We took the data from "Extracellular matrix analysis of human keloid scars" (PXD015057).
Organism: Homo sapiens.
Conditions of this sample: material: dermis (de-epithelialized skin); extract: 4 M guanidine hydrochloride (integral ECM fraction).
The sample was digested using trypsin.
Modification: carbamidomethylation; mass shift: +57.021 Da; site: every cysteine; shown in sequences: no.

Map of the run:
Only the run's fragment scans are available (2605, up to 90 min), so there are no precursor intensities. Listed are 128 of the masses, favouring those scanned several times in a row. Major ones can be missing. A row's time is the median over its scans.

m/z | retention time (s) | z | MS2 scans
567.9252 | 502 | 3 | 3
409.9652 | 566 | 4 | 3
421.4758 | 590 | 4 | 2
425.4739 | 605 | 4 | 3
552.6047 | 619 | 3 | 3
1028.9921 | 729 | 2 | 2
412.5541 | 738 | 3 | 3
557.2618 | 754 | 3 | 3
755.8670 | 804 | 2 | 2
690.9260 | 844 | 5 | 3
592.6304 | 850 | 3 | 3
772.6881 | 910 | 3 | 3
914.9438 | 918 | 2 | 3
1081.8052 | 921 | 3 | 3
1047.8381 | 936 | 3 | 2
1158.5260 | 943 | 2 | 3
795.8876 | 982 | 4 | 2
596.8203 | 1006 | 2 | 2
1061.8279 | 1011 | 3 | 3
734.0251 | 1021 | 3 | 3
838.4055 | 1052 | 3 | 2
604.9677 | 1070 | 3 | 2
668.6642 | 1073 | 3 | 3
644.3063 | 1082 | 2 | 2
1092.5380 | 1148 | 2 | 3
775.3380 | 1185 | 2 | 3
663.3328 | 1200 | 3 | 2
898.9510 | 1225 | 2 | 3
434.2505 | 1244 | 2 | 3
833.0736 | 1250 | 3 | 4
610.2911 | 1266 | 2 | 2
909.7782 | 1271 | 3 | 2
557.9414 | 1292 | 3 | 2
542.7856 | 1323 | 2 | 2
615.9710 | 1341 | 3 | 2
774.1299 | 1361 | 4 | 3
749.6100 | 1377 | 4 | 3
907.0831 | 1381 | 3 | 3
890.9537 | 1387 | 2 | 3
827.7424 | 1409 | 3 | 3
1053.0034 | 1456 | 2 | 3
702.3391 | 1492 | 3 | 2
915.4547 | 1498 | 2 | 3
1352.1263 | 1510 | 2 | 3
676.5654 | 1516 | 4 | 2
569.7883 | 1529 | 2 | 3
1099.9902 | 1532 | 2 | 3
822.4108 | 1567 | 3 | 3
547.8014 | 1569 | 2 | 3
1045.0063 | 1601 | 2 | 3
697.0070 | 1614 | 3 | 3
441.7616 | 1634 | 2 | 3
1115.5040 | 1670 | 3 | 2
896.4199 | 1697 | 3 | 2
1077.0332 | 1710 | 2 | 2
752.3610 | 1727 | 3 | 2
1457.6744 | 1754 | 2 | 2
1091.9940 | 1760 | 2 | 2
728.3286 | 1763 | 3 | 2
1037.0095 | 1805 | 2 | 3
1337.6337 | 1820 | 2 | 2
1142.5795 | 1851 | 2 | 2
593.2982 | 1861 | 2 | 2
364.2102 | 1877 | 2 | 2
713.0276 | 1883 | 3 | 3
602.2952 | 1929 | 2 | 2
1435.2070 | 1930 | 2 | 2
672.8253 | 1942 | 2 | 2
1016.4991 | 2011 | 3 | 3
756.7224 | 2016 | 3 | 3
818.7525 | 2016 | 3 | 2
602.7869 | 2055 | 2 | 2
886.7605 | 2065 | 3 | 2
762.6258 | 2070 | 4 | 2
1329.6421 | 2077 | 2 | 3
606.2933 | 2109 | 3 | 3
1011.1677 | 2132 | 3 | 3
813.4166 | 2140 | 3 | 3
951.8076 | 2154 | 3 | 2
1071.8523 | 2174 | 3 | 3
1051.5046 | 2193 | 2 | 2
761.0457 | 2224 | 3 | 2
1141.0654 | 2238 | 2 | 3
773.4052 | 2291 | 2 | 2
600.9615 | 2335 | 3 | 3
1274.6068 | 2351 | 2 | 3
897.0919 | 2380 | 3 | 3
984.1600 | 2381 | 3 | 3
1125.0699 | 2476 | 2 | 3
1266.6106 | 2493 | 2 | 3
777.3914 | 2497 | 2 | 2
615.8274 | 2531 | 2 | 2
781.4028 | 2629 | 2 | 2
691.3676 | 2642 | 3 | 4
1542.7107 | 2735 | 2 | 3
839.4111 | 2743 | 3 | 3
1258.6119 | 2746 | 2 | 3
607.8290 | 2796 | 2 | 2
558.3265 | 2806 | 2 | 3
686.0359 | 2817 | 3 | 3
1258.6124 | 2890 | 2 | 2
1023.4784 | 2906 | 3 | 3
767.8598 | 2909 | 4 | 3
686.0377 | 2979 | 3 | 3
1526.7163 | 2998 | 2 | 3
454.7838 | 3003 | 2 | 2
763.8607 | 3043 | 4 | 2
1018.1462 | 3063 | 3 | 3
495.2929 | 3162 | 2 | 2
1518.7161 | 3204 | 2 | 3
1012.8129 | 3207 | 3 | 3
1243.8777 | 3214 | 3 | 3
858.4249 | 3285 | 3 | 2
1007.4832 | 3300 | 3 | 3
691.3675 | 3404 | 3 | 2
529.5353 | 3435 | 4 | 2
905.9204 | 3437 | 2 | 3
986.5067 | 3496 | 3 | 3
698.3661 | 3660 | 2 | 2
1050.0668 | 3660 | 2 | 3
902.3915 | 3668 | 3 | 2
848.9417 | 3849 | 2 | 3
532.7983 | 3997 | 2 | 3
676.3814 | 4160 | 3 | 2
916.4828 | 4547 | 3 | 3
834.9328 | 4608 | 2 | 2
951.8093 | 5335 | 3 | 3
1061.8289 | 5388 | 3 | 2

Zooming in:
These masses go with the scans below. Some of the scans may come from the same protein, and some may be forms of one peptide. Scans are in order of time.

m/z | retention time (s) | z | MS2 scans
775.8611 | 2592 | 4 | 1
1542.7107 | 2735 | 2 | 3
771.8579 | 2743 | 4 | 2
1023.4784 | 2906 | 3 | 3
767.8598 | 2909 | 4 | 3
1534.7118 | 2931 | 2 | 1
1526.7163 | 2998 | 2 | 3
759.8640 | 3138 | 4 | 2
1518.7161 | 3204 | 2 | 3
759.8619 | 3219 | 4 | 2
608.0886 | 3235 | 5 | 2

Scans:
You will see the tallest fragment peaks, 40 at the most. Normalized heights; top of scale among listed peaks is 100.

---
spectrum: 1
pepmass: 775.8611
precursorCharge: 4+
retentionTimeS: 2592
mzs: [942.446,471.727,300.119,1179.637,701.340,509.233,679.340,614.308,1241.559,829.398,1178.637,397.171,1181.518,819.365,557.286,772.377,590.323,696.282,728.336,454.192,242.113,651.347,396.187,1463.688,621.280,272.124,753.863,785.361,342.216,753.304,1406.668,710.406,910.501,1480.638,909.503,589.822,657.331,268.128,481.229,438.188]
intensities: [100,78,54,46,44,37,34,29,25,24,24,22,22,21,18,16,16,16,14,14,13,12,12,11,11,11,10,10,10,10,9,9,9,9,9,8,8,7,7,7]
Candidate: GLP[Oxidation]GPP[Oxidation]GAP[Oxidation]GPQGFQGPP[Oxidation]GEP[Oxidation]GEP[Oxidation]GASGPMGPR
Posterior probability: 0.35
Not ruled out: something unlisted (0.65)
Ion assignments:
y5 557.286
y6 614.308
y7 701.340
y8 772.377
y9 829.398
y10 942.446
y10²⁺ 471.727
y13 1241.559
y13²⁺ 621.280
y17²⁺ 819.365
b8 679.340
b15 1406.668
b16 1463.688
a8 651.347
int P[Oxidation]GA 242.113
int P[Oxidation]GP 268.128
int P[Oxidation]GE 300.119
int P[Oxidation]GPQ 396.187
int PP[Oxidation]GE 397.171
int P[Oxidation]GPP[Oxidation]GA 509.233

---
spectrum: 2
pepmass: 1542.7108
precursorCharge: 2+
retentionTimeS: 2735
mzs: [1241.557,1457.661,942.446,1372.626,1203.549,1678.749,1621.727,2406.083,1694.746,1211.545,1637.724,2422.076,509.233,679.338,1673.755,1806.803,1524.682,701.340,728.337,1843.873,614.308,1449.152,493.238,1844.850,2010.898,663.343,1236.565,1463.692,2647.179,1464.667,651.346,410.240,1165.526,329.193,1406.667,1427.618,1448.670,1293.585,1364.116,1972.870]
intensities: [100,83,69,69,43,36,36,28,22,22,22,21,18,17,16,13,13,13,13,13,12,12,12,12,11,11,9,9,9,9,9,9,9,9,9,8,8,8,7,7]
Candidate: GLP[Oxidation]GPP[Oxidation]GAP[Oxidation]GPQGFQGPPGEP[Oxidation]GEP[Oxidation]GASGPMGPR
Posterior probability: 0.35
Not ruled out: something unlisted (0.65)
Ion assignments:
y3 329.193
y6 614.308
y7 701.340
y10 942.446
y13 1241.557
y15 1427.618
y16 1524.682
y17 1621.727
y18 1678.749
y19 1806.803
y21 2010.898
y25 2406.083
y25²⁺ 1203.549
y28 2647.179
y29²⁺ 1372.626
y31²⁺ 1457.661
b8 679.338
b15 1406.667
b16 1463.692
b20 1843.873
y29-NH3²⁺ 1364.116
y31-NH3²⁺ 1449.152
a8 651.346
int P[Oxidation]GPP[Oxidation]GA 509.233

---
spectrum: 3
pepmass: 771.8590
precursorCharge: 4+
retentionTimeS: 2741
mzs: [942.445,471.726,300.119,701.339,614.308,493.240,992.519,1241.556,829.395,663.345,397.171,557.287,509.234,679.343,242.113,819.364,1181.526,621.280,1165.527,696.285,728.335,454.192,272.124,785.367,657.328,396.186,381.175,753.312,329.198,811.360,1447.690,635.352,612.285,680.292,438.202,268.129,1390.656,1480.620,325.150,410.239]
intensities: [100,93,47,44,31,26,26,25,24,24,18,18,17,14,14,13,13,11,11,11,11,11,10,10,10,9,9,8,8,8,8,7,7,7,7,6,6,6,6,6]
Candidate: GLP[Oxidation]GPPGAP[Oxidation]GPQGFQGPP[Oxidation]GEP[Oxidation]GEP[Oxidation]GASGPMGPR
Posterior probability: 0.30
Not ruled out: something unlisted (0.70)
Ion assignments:
y5 557.287
y6 614.308
y7 701.339
y9 829.395
y10 942.445
y10²⁺ 471.726
y13 1241.556
y13²⁺ 621.280
y17²⁺ 819.364
b8 663.345
b16 1447.690
a8 635.352
int GAP[Oxidation] 242.113
int P[Oxidation]GP 268.129
int P[Oxidation]GE 300.119
int GPP[Oxidation]G 325.150
int P[Oxidation]GPQ 396.186
int PP[Oxidation]GE 397.171
int P[Oxidation]GPPGA 493.240

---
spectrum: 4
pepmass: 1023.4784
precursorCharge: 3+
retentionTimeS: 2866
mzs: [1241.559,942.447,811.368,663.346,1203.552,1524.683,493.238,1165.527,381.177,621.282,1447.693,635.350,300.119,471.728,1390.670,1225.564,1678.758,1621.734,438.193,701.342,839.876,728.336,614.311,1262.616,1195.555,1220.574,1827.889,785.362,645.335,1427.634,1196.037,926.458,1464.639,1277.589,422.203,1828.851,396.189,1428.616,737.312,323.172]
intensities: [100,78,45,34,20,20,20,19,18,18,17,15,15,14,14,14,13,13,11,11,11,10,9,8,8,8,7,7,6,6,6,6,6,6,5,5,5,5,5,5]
Candidate: GLP[Oxidation]GPPGAP[Oxidation]GPQGFQGPPGEP[Oxidation]GEP[Oxidation]GASGPMGPR
Posterior probability: 0.30
Not ruled out: GLPGPP[Oxidation]GAP[Oxidation]GPQGFQGPPGEP[Oxidation]GEP[Oxidation]GASGPMGPR (0.05); something unlisted (0.65)
The peaks do not settle the modification site.
Ion assignments under the best match:
y6 614.311
y7 701.342
y10 942.447
y10²⁺ 471.728
y13 1241.559
y13²⁺ 621.282
y15 1427.634
y16 1524.683
y17 1621.734
y17²⁺ 811.368
y18 1678.758
y18²⁺ 839.876
y25²⁺ 1203.552
b8 663.346
b14 1262.616
b15 1390.670
b16 1447.693
b20 1827.889
b4-H2O 323.172
b8-H2O 645.335
a8 635.350
int GEP[Oxidation] 300.119
int PPGE 381.177
int P[Oxidation]GPQ 396.189
int P[Oxidation]GPPG 422.203
int P[Oxidation]GPPGA 493.238

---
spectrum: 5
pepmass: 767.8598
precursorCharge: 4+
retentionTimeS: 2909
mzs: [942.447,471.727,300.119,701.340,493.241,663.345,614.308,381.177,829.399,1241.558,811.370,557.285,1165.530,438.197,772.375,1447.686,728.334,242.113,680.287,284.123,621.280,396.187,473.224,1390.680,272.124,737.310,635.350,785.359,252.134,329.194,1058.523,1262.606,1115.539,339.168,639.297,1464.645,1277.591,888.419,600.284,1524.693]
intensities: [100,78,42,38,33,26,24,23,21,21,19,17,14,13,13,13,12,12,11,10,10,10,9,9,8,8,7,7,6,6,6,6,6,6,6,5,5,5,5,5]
Candidate: GLP[Oxidation]GPPGAP[Oxidation]GPQGFQGPPGEP[Oxidation]GEP[Oxidation]GASGPMGPR
Posterior probability: 0.15
Not ruled out: GLPGPP[Oxidation]GAP[Oxidation]GPQGFQGPPGEP[Oxidation]GEP[Oxidation]GASGPMGPR (0.15); something unlisted (0.70)
The peaks do not settle the modification site.
Ion assignments under the best match:
y3 329.194
y5 557.285
y6 614.308
y7 701.340
y8 772.375
y9 829.399
y10 942.447
y10²⁺ 471.727
y13 1241.558
y13²⁺ 621.280
y16 1524.693
y17²⁺ 811.370
b8 663.345
b12 1058.523
b13 1115.539
b14 1262.606
b15 1390.680
b16 1447.686
a8 635.350
int GAP[Oxidation] 242.113
int GPP 252.134
int PGE 284.123
int GEP[Oxidation] 300.119
int PGAP[Oxidation] 339.168
int PPGE 381.177
int P[Oxidation]GPQ 396.187
int P[Oxidation]GPPGA 493.241

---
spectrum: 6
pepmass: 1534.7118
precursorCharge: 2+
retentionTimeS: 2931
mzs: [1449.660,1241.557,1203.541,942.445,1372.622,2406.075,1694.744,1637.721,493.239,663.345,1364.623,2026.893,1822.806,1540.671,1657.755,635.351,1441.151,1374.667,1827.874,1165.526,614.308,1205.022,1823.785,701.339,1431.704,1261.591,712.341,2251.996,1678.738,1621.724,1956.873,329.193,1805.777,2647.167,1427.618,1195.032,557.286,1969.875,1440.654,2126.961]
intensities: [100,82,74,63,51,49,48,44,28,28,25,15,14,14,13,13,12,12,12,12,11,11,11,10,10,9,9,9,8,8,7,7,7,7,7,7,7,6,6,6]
Candidate: GLPGPP[Oxidation]GAPGPQGFQGPP[Oxidation]GEP[Oxidation]GEP[Oxidation]GASGPMGPR
Posterior probability: 0.45
Not ruled out: GLP[Oxidation]GPPGAPGPQGFQGPP[Oxidation]GEP[Oxidation]GEP[Oxidation]GASGPMGPR (0.25); something unlisted (0.30)
The peaks do not settle the modification site.
Ion assignments under the best match:
y3 329.193
y5 557.286
y6 614.308
y7 701.339
y10 942.445
y13 1241.557
y15 1427.618
y16 1540.671
y17 1637.721
y18 1694.744
y19 1822.806
y20 1969.875
y21 2026.893
y23 2251.996
y25 2406.075
y25²⁺ 1203.541
y28 2647.167
y29²⁺ 1372.622
y31²⁺ 1449.660
b8 663.345
b15 1374.667
b16 1431.704
b20 1827.874
b23 2126.961
y19-NH3 1805.777
y25-NH3²⁺ 1195.032
y31-H2O²⁺ 1440.654
y31-NH3²⁺ 1441.151
a8 635.351
int PGPP[Oxidation]GA 493.239

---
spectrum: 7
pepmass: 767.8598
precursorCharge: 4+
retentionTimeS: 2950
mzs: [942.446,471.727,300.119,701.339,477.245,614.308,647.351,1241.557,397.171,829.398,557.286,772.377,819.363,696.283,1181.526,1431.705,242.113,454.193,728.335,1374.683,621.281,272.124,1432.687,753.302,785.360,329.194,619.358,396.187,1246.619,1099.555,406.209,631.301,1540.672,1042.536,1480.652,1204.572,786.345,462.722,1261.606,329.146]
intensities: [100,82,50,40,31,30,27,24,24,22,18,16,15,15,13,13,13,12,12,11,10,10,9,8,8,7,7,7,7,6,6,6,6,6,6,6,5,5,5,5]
Candidate: GLPGPPGAP[Oxidation]GPQGFQGPP[Oxidation]GEP[Oxidation]GEP[Oxidation]GASGPMGPR
Posterior probability: 0.35
Not ruled out: something unlisted (0.65)
Ion assignments:
y3 329.194
y5 557.286
y6 614.308
y7 701.339
y8 772.377
y9 829.398
y10 942.446
y10²⁺ 471.727
y13 1241.557
y13²⁺ 621.281
y16 1540.672
y17²⁺ 819.363
b8 647.351
b12 1042.536
b13 1099.555
b14 1246.619
b15 1374.683
b16 1431.705
y10-H2O²⁺ 462.722
a8 619.358
int GAP[Oxidation] 242.113
int P[Oxidation]GE 300.119
int P[Oxidation]GAS 329.146
int P[Oxidation]GPQ 396.187
int PP[Oxidation]GE 397.171
int PGPPG 406.209
int PGPPGA 477.245

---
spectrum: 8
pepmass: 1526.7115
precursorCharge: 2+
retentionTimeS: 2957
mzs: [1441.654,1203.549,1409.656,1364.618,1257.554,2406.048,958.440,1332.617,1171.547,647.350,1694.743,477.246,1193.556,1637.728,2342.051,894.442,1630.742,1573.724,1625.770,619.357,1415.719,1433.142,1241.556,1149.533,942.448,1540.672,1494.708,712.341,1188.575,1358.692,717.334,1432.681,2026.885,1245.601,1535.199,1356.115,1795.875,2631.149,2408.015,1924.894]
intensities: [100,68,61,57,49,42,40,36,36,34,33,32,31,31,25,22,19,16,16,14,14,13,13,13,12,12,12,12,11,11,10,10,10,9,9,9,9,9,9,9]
Candidate: GLPGPPGAPGPQGFQGPPGEP[Oxidation]GEP[Oxidation]GASGPMGP[Oxidation]R
Posterior probability: 0.15
Not ruled out: GLPGPPGAPGPQGFQGPPGEP[Oxidation]GEP[Oxidation]GASGP[Oxidation]MGPR (0.15); GLPGPPGAPGPQGFQGPPGEP[Oxidation]GEP[Oxidation]GASGPM[Oxidation]GPR (0.10); something unlisted (0.60)
The peaks do not settle the modification site.
Ion assignments under the best match:
y7 717.334
y10 958.440
y13 1257.554
y16 1540.672
y17 1637.728
y18 1694.743
y21 2026.885
y25 2406.048
y25²⁺ 1203.549
y28 2631.149
y29²⁺ 1364.618
y31²⁺ 1441.654
b8 647.350
b15 1358.692
b16 1415.719
b20 1795.875
y29-NH3²⁺ 1356.115
y31-H2O²⁺ 1432.681
y31-NH3²⁺ 1433.142
a8 619.357
int PGPPGA 477.246

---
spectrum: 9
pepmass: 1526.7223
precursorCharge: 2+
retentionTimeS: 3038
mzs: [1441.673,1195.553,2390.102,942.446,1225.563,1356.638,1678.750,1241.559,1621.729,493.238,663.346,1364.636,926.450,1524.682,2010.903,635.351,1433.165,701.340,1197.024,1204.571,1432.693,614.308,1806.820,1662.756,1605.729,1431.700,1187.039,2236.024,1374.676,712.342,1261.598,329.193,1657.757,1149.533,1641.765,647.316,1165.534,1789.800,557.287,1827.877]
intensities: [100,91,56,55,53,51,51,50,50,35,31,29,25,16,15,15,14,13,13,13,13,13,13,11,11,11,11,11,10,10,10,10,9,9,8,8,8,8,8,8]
Candidate: GLP[Oxidation]GPPGAPGPQGFQGPP[Oxidation]GEPGEP[Oxidation]GASGPMGPR
Posterior probability: 0.15
Not ruled out: GLPGPP[Oxidation]GAPGPQGFQGPP[Oxidation]GEPGEP[Oxidation]GASGPMGPR (0.15); something unlisted (0.70)
The peaks do not settle the modification site.
Ion assignments under the best match:
y3 329.193
y5 557.287
y6 614.308
y7 701.340
y10 942.446
y13 1225.563
y16 1524.682
y17 1621.729
y18 1678.750
y19 1806.820
y21 2010.903
y23 2236.024
y25 2390.102
y25²⁺ 1195.553
y29²⁺ 1356.638
y31²⁺ 1441.673
b8 663.346
b15 1374.676
b16 1431.700
b20 1827.877
y19-NH3 1789.800
y25-NH3²⁺ 1187.039
y31-NH3²⁺ 1433.165
a8 635.351
int P[Oxidation]GPPGA 493.238
b16 isotope 1432.693

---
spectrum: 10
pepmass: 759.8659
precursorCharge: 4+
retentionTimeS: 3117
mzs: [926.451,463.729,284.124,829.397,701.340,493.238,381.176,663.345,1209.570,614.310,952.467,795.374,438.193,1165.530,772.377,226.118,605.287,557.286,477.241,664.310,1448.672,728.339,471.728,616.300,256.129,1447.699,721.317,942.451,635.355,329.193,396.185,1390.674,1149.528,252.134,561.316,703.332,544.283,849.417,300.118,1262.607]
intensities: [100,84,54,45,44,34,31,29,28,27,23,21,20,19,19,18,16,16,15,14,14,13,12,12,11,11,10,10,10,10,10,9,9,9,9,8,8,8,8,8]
Candidate: GLP[Oxidation]GPPGAP[Oxidation]GPQGFQGPPGEPGEPGASGPMGPR
Posterior probability: 0.15
Not ruled out: GLPGPP[Oxidation]GAP[Oxidation]GPQGFQGPPGEPGEPGASGPMGPR (0.15); something unlisted (0.70)
The peaks do not settle the modification site.
Ion assignments under the best match:
y3 329.193
y5 557.286
y6 614.310
y7 701.340
y8 772.377
y9 829.397
y10 926.451
y10²⁺ 463.729
y13 1209.570
y13²⁺ 605.287
y17²⁺ 795.374
b8 663.345
b14 1262.607
b15 1390.674
b16 1447.699
a8 635.355
int PQ 226.118
int GPP 252.134
int PGE 284.124
int PPGE 381.176
int P[Oxidation]GPQ 396.185
int P[Oxidation]GPPGA 493.238

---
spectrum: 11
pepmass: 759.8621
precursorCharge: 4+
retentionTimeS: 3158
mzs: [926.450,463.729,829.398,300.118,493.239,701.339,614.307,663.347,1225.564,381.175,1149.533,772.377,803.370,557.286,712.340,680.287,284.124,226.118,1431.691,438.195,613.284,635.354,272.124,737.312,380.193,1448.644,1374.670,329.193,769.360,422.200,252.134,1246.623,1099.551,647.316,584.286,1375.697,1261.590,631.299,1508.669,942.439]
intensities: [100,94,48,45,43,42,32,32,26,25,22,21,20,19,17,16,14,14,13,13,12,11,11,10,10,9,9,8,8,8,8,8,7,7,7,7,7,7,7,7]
Candidate: GLP[Oxidation]GPPGAPGPQGFQGPPGEP[Oxidation]GEPGASGPMGPR
Posterior probability: 0.20
Not ruled out: GLPGPP[Oxidation]GAPGPQGFQGPPGEP[Oxidation]GEPGASGPMGPR (0.20); something unlisted (0.60)
The peaks do not settle the modification site.
Ion assignments under the best match:
y3 329.193
y5 557.286
y6 614.307
y7 701.339
y8 772.377
y9 829.398
y10 926.450
y10²⁺ 463.729
y13 1225.564
y13²⁺ 613.284
y16 1508.669
y17²⁺ 803.370
b8 663.347
b13 1099.551
b14 1246.623
b15 1374.670
b16 1431.691
a8 635.354
int PQ 226.118
int GPP 252.134
int PGE 284.124
int GEP[Oxidation] 300.118
int PGPQ 380.193
int PPGE 381.175
int P[Oxidation]GPPG 422.200
int P[Oxidation]GPPGA 493.239
int PGPQGF 584.286

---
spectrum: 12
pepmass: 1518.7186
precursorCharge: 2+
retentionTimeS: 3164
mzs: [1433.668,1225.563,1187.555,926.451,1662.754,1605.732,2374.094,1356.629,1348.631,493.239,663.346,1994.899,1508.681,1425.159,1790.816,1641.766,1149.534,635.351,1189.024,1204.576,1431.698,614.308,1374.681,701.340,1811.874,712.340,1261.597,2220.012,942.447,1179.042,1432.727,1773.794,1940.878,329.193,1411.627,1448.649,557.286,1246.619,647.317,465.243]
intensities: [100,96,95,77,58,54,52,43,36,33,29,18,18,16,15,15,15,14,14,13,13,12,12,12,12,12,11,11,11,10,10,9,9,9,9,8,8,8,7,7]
Candidate: GLP[Oxidation]GPPGAPGPQGFQGPPGEP[Oxidation]GEPGASGPMGPR
Posterior probability: 0.35
Not ruled out: GLPGPP[Oxidation]GAPGPQGFQGPPGEP[Oxidation]GEPGASGPMGPR (0.35); something unlisted (0.30)
The peaks do not settle the modification site.
Ion assignments under the best match:
y3 329.193
y5 557.286
y6 614.308
y7 701.340
y10 926.451
y13 1225.563
y15 1411.627
y16 1508.681
y17 1605.732
y18 1662.754
y19 1790.816
y21 1994.899
y23 2220.012
y25 2374.094
y25²⁺ 1187.555
y29²⁺ 1348.631
y31²⁺ 1433.668
b8 663.346
b14 1246.619
b15 1374.681
b16 1431.698
b20 1811.874
y19-NH3 1773.794
y25-NH3²⁺ 1179.042
y31-NH3²⁺ 1425.159
a8 635.351
int P[Oxidation]GPPGA 493.239

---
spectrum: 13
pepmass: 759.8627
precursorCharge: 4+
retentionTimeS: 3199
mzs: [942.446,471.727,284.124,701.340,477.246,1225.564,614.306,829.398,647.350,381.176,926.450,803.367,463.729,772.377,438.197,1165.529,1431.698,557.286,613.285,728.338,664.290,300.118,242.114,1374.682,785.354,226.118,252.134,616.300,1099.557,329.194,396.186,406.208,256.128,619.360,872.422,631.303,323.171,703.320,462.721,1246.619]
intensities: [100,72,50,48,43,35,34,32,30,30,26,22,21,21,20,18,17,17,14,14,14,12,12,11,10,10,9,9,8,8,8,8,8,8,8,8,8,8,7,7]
Candidate: GLPGPPGAP[Oxidation]GPQGFQGPPGEPGEP[Oxidation]GASGPMGPR
Posterior probability: 0.30
Not ruled out: something unlisted (0.70)
Ion assignments:
y3 329.194
y5 557.286
y6 614.306
y7 701.340
y8 772.377
y9 829.398
y10 942.446
y10²⁺ 471.727
y13 1225.564
y13²⁺ 613.285
y17²⁺ 803.367
b8 647.350
b13 1099.557
b14 1246.619
b15 1374.682
b16 1431.698
y10-H2O²⁺ 462.721
a8 619.360
int PQ 226.118
int GAP[Oxidation] 242.114
int PGP 252.134
int PGE 284.124
int GEP[Oxidation] 300.118
int PPGA 323.171
int PPGE 381.176
int P[Oxidation]GPQ 396.186
int PGPPG 406.208
int PGEPG 438.197
int PGPPGA 477.246

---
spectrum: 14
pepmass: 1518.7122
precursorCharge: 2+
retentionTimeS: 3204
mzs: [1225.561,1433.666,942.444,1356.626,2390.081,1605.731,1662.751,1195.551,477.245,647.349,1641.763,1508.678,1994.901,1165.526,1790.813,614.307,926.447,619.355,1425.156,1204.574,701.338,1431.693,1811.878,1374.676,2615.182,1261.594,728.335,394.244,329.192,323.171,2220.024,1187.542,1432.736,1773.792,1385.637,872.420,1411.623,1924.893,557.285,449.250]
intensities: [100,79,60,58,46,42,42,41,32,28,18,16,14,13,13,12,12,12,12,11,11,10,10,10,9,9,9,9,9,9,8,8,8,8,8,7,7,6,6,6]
Candidate: GLPGPPGAP[Oxidation]GPQGFQGPPGEPGEP[Oxidation]GASGPMGPR
Posterior probability: 0.70
Not ruled out: something unlisted (0.30)
Ion assignments:
y3 329.192
y5 557.285
y6 614.307
y7 701.338
y10 942.444
y13 1225.561
y15 1411.623
y16 1508.678
y17 1605.731
y18 1662.751
y19 1790.813
y21 1994.901
y23 2220.024
y25 2390.081
y25²⁺ 1195.551
y28 2615.182
y29²⁺ 1356.626
y31²⁺ 1433.666
b8 647.349
b15 1374.676
b16 1431.693
b20 1811.878
y19-NH3 1773.792
y31-NH3²⁺ 1425.156
a8 619.355
int PPGA 323.171
int PGPPGA 477.245

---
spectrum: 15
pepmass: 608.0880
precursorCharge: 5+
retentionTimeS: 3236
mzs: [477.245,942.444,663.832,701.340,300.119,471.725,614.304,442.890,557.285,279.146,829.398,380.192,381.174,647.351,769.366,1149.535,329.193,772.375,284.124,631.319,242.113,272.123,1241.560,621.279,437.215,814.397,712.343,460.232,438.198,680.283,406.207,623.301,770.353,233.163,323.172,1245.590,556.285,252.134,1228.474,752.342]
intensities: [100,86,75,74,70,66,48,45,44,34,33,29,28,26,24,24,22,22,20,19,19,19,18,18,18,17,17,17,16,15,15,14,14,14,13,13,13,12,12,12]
Candidate: GLPGPPGAPGPQGFQGPPGEP[Oxidation]GEP[Oxidation]GASGPMGPR
Posterior probability: 0.35
Not ruled out: something unlisted (0.65)
Ion assignments:
y3 329.193
y4 460.232
y5 557.285
y5²⁺ 279.146
y6 614.304
y7 701.340
y8 772.375
y9 829.398
y10 942.444
y10²⁺ 471.725
y13 1241.560
y13²⁺ 621.279
b8 647.351
int P[Oxidation]GA 242.113
int PGP 252.134
int PGE 284.124
int GEP[Oxidation] 300.119
int PPGA 323.172
int PGPQ 380.192
int PPGE 381.174
int PGPPG 406.207
int PGPQG 437.215
int PGPPGA 477.245

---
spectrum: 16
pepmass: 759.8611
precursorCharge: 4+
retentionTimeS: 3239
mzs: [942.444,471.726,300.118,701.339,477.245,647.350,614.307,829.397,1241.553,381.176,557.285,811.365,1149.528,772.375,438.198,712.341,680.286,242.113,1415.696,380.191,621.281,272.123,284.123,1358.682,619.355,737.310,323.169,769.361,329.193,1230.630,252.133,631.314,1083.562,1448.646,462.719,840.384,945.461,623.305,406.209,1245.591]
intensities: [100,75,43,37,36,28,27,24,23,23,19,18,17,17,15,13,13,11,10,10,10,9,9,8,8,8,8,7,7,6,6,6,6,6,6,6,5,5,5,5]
Candidate: GLPGPPGAPGPQGFQGPPGEP[Oxidation]GEP[Oxidation]GASGPMGPR
Posterior probability: 0.40
Not ruled out: something unlisted (0.60)
Ion assignments:
y3 329.193
y5 557.285
y6 614.307
y7 701.339
y8 772.375
y9 829.397
y10 942.444
y10²⁺ 471.726
y13 1241.553
y13²⁺ 621.281
y17²⁺ 811.365
b8 647.350
b13 1083.562
b14 1230.630
b15 1358.682
b16 1415.696
y10-H2O²⁺ 462.719
a8 619.355
int P[Oxidation]GA 242.113
int PGP 252.133
int PGE 284.123
int GEP[Oxidation] 300.118
int PPGA 323.169
int PGPQ 380.191
int PPGE 381.176
int PGPPG 406.209
int PGPPGA 477.245

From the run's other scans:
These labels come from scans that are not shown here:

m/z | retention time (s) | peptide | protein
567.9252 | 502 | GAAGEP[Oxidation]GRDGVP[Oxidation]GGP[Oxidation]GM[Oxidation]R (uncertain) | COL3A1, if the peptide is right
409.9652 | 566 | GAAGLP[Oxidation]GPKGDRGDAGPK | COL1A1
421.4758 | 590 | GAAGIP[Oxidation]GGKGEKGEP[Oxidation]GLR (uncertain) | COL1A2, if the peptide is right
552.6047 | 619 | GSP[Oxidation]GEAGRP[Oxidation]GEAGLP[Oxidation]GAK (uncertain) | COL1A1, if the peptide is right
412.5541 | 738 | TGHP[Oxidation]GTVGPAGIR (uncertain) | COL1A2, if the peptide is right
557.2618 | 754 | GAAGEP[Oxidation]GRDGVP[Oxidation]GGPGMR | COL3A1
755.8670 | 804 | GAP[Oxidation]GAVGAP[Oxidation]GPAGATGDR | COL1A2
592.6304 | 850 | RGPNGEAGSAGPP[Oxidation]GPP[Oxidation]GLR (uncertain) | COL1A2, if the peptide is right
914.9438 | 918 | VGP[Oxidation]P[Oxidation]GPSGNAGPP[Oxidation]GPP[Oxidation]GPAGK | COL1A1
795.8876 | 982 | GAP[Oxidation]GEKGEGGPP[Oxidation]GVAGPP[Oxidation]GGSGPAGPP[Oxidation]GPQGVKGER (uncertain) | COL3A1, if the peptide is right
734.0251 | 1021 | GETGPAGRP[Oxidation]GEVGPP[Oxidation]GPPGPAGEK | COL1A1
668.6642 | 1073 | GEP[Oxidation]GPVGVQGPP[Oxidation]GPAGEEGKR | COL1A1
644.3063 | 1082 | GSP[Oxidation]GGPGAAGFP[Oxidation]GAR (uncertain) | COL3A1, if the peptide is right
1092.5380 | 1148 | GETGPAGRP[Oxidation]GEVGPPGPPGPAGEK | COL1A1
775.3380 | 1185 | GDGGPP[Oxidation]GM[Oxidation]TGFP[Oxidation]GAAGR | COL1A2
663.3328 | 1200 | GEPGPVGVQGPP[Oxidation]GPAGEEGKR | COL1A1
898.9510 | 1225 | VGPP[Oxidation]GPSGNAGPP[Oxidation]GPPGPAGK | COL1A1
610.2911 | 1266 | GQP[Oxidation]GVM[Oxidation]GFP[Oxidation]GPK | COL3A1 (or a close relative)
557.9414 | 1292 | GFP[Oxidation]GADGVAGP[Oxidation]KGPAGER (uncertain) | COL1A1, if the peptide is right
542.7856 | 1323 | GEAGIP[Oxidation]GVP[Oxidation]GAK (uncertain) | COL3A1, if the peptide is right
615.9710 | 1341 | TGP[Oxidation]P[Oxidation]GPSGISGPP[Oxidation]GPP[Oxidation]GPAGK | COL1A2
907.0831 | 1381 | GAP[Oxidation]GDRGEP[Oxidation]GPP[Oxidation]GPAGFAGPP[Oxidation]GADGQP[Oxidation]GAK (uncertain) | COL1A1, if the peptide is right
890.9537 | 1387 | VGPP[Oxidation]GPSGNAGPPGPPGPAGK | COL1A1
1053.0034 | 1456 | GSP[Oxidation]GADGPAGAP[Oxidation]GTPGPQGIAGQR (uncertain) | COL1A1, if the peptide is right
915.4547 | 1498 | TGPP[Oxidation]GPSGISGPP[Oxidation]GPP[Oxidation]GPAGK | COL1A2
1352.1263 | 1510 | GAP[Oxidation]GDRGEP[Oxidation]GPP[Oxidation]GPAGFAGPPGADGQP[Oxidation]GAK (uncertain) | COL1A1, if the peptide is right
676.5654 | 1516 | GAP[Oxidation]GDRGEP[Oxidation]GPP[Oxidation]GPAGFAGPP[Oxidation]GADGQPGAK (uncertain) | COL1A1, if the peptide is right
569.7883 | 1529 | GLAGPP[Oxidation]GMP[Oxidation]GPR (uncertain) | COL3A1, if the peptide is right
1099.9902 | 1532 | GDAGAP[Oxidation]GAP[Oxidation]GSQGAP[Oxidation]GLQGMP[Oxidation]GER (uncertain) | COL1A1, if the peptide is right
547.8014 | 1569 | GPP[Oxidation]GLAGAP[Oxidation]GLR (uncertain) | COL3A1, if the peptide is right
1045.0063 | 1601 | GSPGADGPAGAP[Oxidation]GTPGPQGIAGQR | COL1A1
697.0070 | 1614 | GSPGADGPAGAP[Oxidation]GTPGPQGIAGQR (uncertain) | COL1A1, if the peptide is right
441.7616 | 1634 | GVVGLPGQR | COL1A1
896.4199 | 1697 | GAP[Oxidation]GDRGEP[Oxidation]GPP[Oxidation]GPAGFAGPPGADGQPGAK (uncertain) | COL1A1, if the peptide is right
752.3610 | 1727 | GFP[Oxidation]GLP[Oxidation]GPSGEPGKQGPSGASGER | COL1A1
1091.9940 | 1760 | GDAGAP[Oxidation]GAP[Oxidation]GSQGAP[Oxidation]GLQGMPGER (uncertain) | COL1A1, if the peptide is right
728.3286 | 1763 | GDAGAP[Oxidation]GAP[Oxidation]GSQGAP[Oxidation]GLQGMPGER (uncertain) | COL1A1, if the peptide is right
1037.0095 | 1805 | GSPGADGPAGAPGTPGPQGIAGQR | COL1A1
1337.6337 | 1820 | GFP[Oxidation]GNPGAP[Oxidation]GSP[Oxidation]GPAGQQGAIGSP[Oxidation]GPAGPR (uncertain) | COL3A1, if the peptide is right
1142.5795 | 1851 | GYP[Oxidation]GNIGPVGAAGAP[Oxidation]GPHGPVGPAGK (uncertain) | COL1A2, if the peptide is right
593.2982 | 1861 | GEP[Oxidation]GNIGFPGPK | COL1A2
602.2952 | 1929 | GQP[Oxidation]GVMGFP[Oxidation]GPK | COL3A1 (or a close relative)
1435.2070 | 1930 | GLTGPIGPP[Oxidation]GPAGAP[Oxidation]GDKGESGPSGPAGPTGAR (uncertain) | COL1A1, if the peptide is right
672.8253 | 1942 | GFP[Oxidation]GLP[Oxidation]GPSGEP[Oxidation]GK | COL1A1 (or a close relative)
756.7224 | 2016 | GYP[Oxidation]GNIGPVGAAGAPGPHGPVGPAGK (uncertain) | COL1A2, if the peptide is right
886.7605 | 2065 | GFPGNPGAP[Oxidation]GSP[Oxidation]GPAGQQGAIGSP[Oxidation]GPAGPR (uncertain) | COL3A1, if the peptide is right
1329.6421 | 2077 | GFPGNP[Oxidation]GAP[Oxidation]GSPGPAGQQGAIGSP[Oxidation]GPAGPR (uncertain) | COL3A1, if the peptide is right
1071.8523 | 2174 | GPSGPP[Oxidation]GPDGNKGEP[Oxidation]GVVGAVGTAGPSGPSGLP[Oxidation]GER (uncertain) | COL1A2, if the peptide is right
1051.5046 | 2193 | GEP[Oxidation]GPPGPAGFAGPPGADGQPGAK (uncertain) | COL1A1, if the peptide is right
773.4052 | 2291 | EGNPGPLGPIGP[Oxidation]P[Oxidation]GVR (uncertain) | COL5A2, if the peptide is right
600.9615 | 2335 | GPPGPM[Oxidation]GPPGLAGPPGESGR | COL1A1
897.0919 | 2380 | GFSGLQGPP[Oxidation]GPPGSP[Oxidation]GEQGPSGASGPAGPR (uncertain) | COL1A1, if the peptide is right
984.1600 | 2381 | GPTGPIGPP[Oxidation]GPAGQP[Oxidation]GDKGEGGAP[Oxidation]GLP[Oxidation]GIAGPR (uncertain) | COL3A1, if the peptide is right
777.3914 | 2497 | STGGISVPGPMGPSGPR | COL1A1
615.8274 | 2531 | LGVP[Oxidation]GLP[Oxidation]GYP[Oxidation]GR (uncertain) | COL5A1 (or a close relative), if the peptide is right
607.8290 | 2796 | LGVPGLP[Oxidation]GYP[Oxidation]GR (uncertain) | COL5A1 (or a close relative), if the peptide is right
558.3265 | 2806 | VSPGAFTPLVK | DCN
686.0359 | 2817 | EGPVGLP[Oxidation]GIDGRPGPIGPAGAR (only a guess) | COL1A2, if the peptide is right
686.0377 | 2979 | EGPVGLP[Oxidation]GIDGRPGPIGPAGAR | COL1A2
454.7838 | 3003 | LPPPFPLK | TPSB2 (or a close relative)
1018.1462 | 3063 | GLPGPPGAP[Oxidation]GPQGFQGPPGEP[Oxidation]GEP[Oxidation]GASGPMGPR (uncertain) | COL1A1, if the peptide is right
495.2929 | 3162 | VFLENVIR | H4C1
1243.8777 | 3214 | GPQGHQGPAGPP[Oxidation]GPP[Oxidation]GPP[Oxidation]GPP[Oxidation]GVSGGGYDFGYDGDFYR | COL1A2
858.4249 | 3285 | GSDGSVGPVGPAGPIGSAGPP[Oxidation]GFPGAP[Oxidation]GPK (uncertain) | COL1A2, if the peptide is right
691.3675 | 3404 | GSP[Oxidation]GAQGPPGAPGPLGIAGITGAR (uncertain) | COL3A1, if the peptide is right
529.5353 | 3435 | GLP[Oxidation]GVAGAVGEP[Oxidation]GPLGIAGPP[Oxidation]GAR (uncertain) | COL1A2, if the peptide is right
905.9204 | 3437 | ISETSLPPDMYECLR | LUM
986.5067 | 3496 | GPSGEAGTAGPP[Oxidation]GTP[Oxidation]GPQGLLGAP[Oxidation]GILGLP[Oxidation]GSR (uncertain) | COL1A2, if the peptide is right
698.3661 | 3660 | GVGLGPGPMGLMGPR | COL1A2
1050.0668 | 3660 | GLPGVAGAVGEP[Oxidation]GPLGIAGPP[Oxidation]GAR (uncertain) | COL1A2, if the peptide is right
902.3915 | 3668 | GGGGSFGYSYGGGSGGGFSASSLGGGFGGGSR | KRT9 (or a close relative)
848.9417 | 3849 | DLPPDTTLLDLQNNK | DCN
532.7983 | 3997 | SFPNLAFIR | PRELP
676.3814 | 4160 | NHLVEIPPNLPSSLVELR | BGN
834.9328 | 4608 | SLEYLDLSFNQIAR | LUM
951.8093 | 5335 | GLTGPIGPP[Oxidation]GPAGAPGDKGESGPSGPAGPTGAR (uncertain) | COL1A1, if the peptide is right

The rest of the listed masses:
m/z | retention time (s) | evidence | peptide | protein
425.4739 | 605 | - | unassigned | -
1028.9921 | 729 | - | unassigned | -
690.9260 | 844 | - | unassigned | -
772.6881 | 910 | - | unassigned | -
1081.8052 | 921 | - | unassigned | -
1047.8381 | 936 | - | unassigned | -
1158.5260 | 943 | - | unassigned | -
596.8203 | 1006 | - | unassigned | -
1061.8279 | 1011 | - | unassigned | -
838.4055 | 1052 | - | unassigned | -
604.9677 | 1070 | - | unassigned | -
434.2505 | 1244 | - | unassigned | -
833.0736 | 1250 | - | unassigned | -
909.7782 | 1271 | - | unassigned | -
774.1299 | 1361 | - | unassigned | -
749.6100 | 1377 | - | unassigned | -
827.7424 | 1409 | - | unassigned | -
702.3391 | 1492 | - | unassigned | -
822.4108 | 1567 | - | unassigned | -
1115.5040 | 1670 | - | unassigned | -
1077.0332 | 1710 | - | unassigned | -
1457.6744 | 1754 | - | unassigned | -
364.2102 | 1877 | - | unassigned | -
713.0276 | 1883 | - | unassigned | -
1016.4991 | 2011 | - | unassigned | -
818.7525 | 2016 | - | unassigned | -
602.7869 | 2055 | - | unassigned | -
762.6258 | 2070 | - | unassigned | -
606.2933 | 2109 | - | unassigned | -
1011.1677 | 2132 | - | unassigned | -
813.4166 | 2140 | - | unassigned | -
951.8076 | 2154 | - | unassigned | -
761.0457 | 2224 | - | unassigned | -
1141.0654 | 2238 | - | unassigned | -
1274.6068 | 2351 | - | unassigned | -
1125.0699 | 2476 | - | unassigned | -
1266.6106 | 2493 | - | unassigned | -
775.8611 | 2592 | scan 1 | GLP[Oxidation]GPP[Oxidation]GAP[Oxidation]GPQGFQGPP[Oxidation]GEP[Oxidation]GEP[Oxidation]GASGPMGPR (only a guess) | COL1A1, if the peptide is right
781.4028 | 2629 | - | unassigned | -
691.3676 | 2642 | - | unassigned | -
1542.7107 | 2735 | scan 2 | GLP[Oxidation]GPP[Oxidation]GAP[Oxidation]GPQGFQGPPGEP[Oxidation]GEP[Oxidation]GASGPMGPR (only a guess) | COL1A1, if the peptide is right
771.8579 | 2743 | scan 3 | GLP[Oxidation]GPPGAP[Oxidation]GPQGFQGPP[Oxidation]GEP[Oxidation]GEP[Oxidation]GASGPMGPR (only a guess) | COL1A1, if the peptide is right
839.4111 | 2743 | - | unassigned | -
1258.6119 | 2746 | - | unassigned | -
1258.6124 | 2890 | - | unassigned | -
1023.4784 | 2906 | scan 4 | GLP[Oxidation]GPPGAP[Oxidation]GPQGFQGPPGEP[Oxidation]GEP[Oxidation]GASGPMGPR (only a guess) | COL1A1, if the peptide is right
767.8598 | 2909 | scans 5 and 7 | GLPGPPGAP[Oxidation]GPQGFQGPP[Oxidation]GEP[Oxidation]GEP[Oxidation]GASGPMGPR (only a guess) | COL1A1, if the peptide is right
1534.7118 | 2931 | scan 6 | GLPGPP[Oxidation]GAPGPQGFQGPP[Oxidation]GEP[Oxidation]GEP[Oxidation]GASGPMGPR (only a guess) | COL1A1, if the peptide is right
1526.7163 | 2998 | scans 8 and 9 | GLP[Oxidation]GPPGAPGPQGFQGPP[Oxidation]GEPGEP[Oxidation]GASGPMGPR (only a guess) | COL1A1, if the peptide is right
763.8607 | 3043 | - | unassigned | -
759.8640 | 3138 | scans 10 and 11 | GLP[Oxidation]GPPGAPGPQGFQGPPGEP[Oxidation]GEPGASGPMGPR (only a guess) | COL1A1, if the peptide is right
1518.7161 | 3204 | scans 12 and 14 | GLPGPPGAP[Oxidation]GPQGFQGPPGEPGEP[Oxidation]GASGPMGPR (uncertain) | COL1A1, if the peptide is right
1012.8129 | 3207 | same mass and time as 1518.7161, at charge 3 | GLPGPPGAP[Oxidation]GPQGFQGPPGEPGEP[Oxidation]GASGPMGPR (uncertain) | COL1A1, if the peptide is right
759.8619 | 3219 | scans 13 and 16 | GLPGPPGAPGPQGFQGPPGEP[Oxidation]GEP[Oxidation]GASGPMGPR (only a guess) | COL1A1, if the peptide is right
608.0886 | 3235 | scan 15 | GLPGPPGAPGPQGFQGPPGEP[Oxidation]GEP[Oxidation]GASGPMGPR (only a guess) | COL1A1, if the peptide is right
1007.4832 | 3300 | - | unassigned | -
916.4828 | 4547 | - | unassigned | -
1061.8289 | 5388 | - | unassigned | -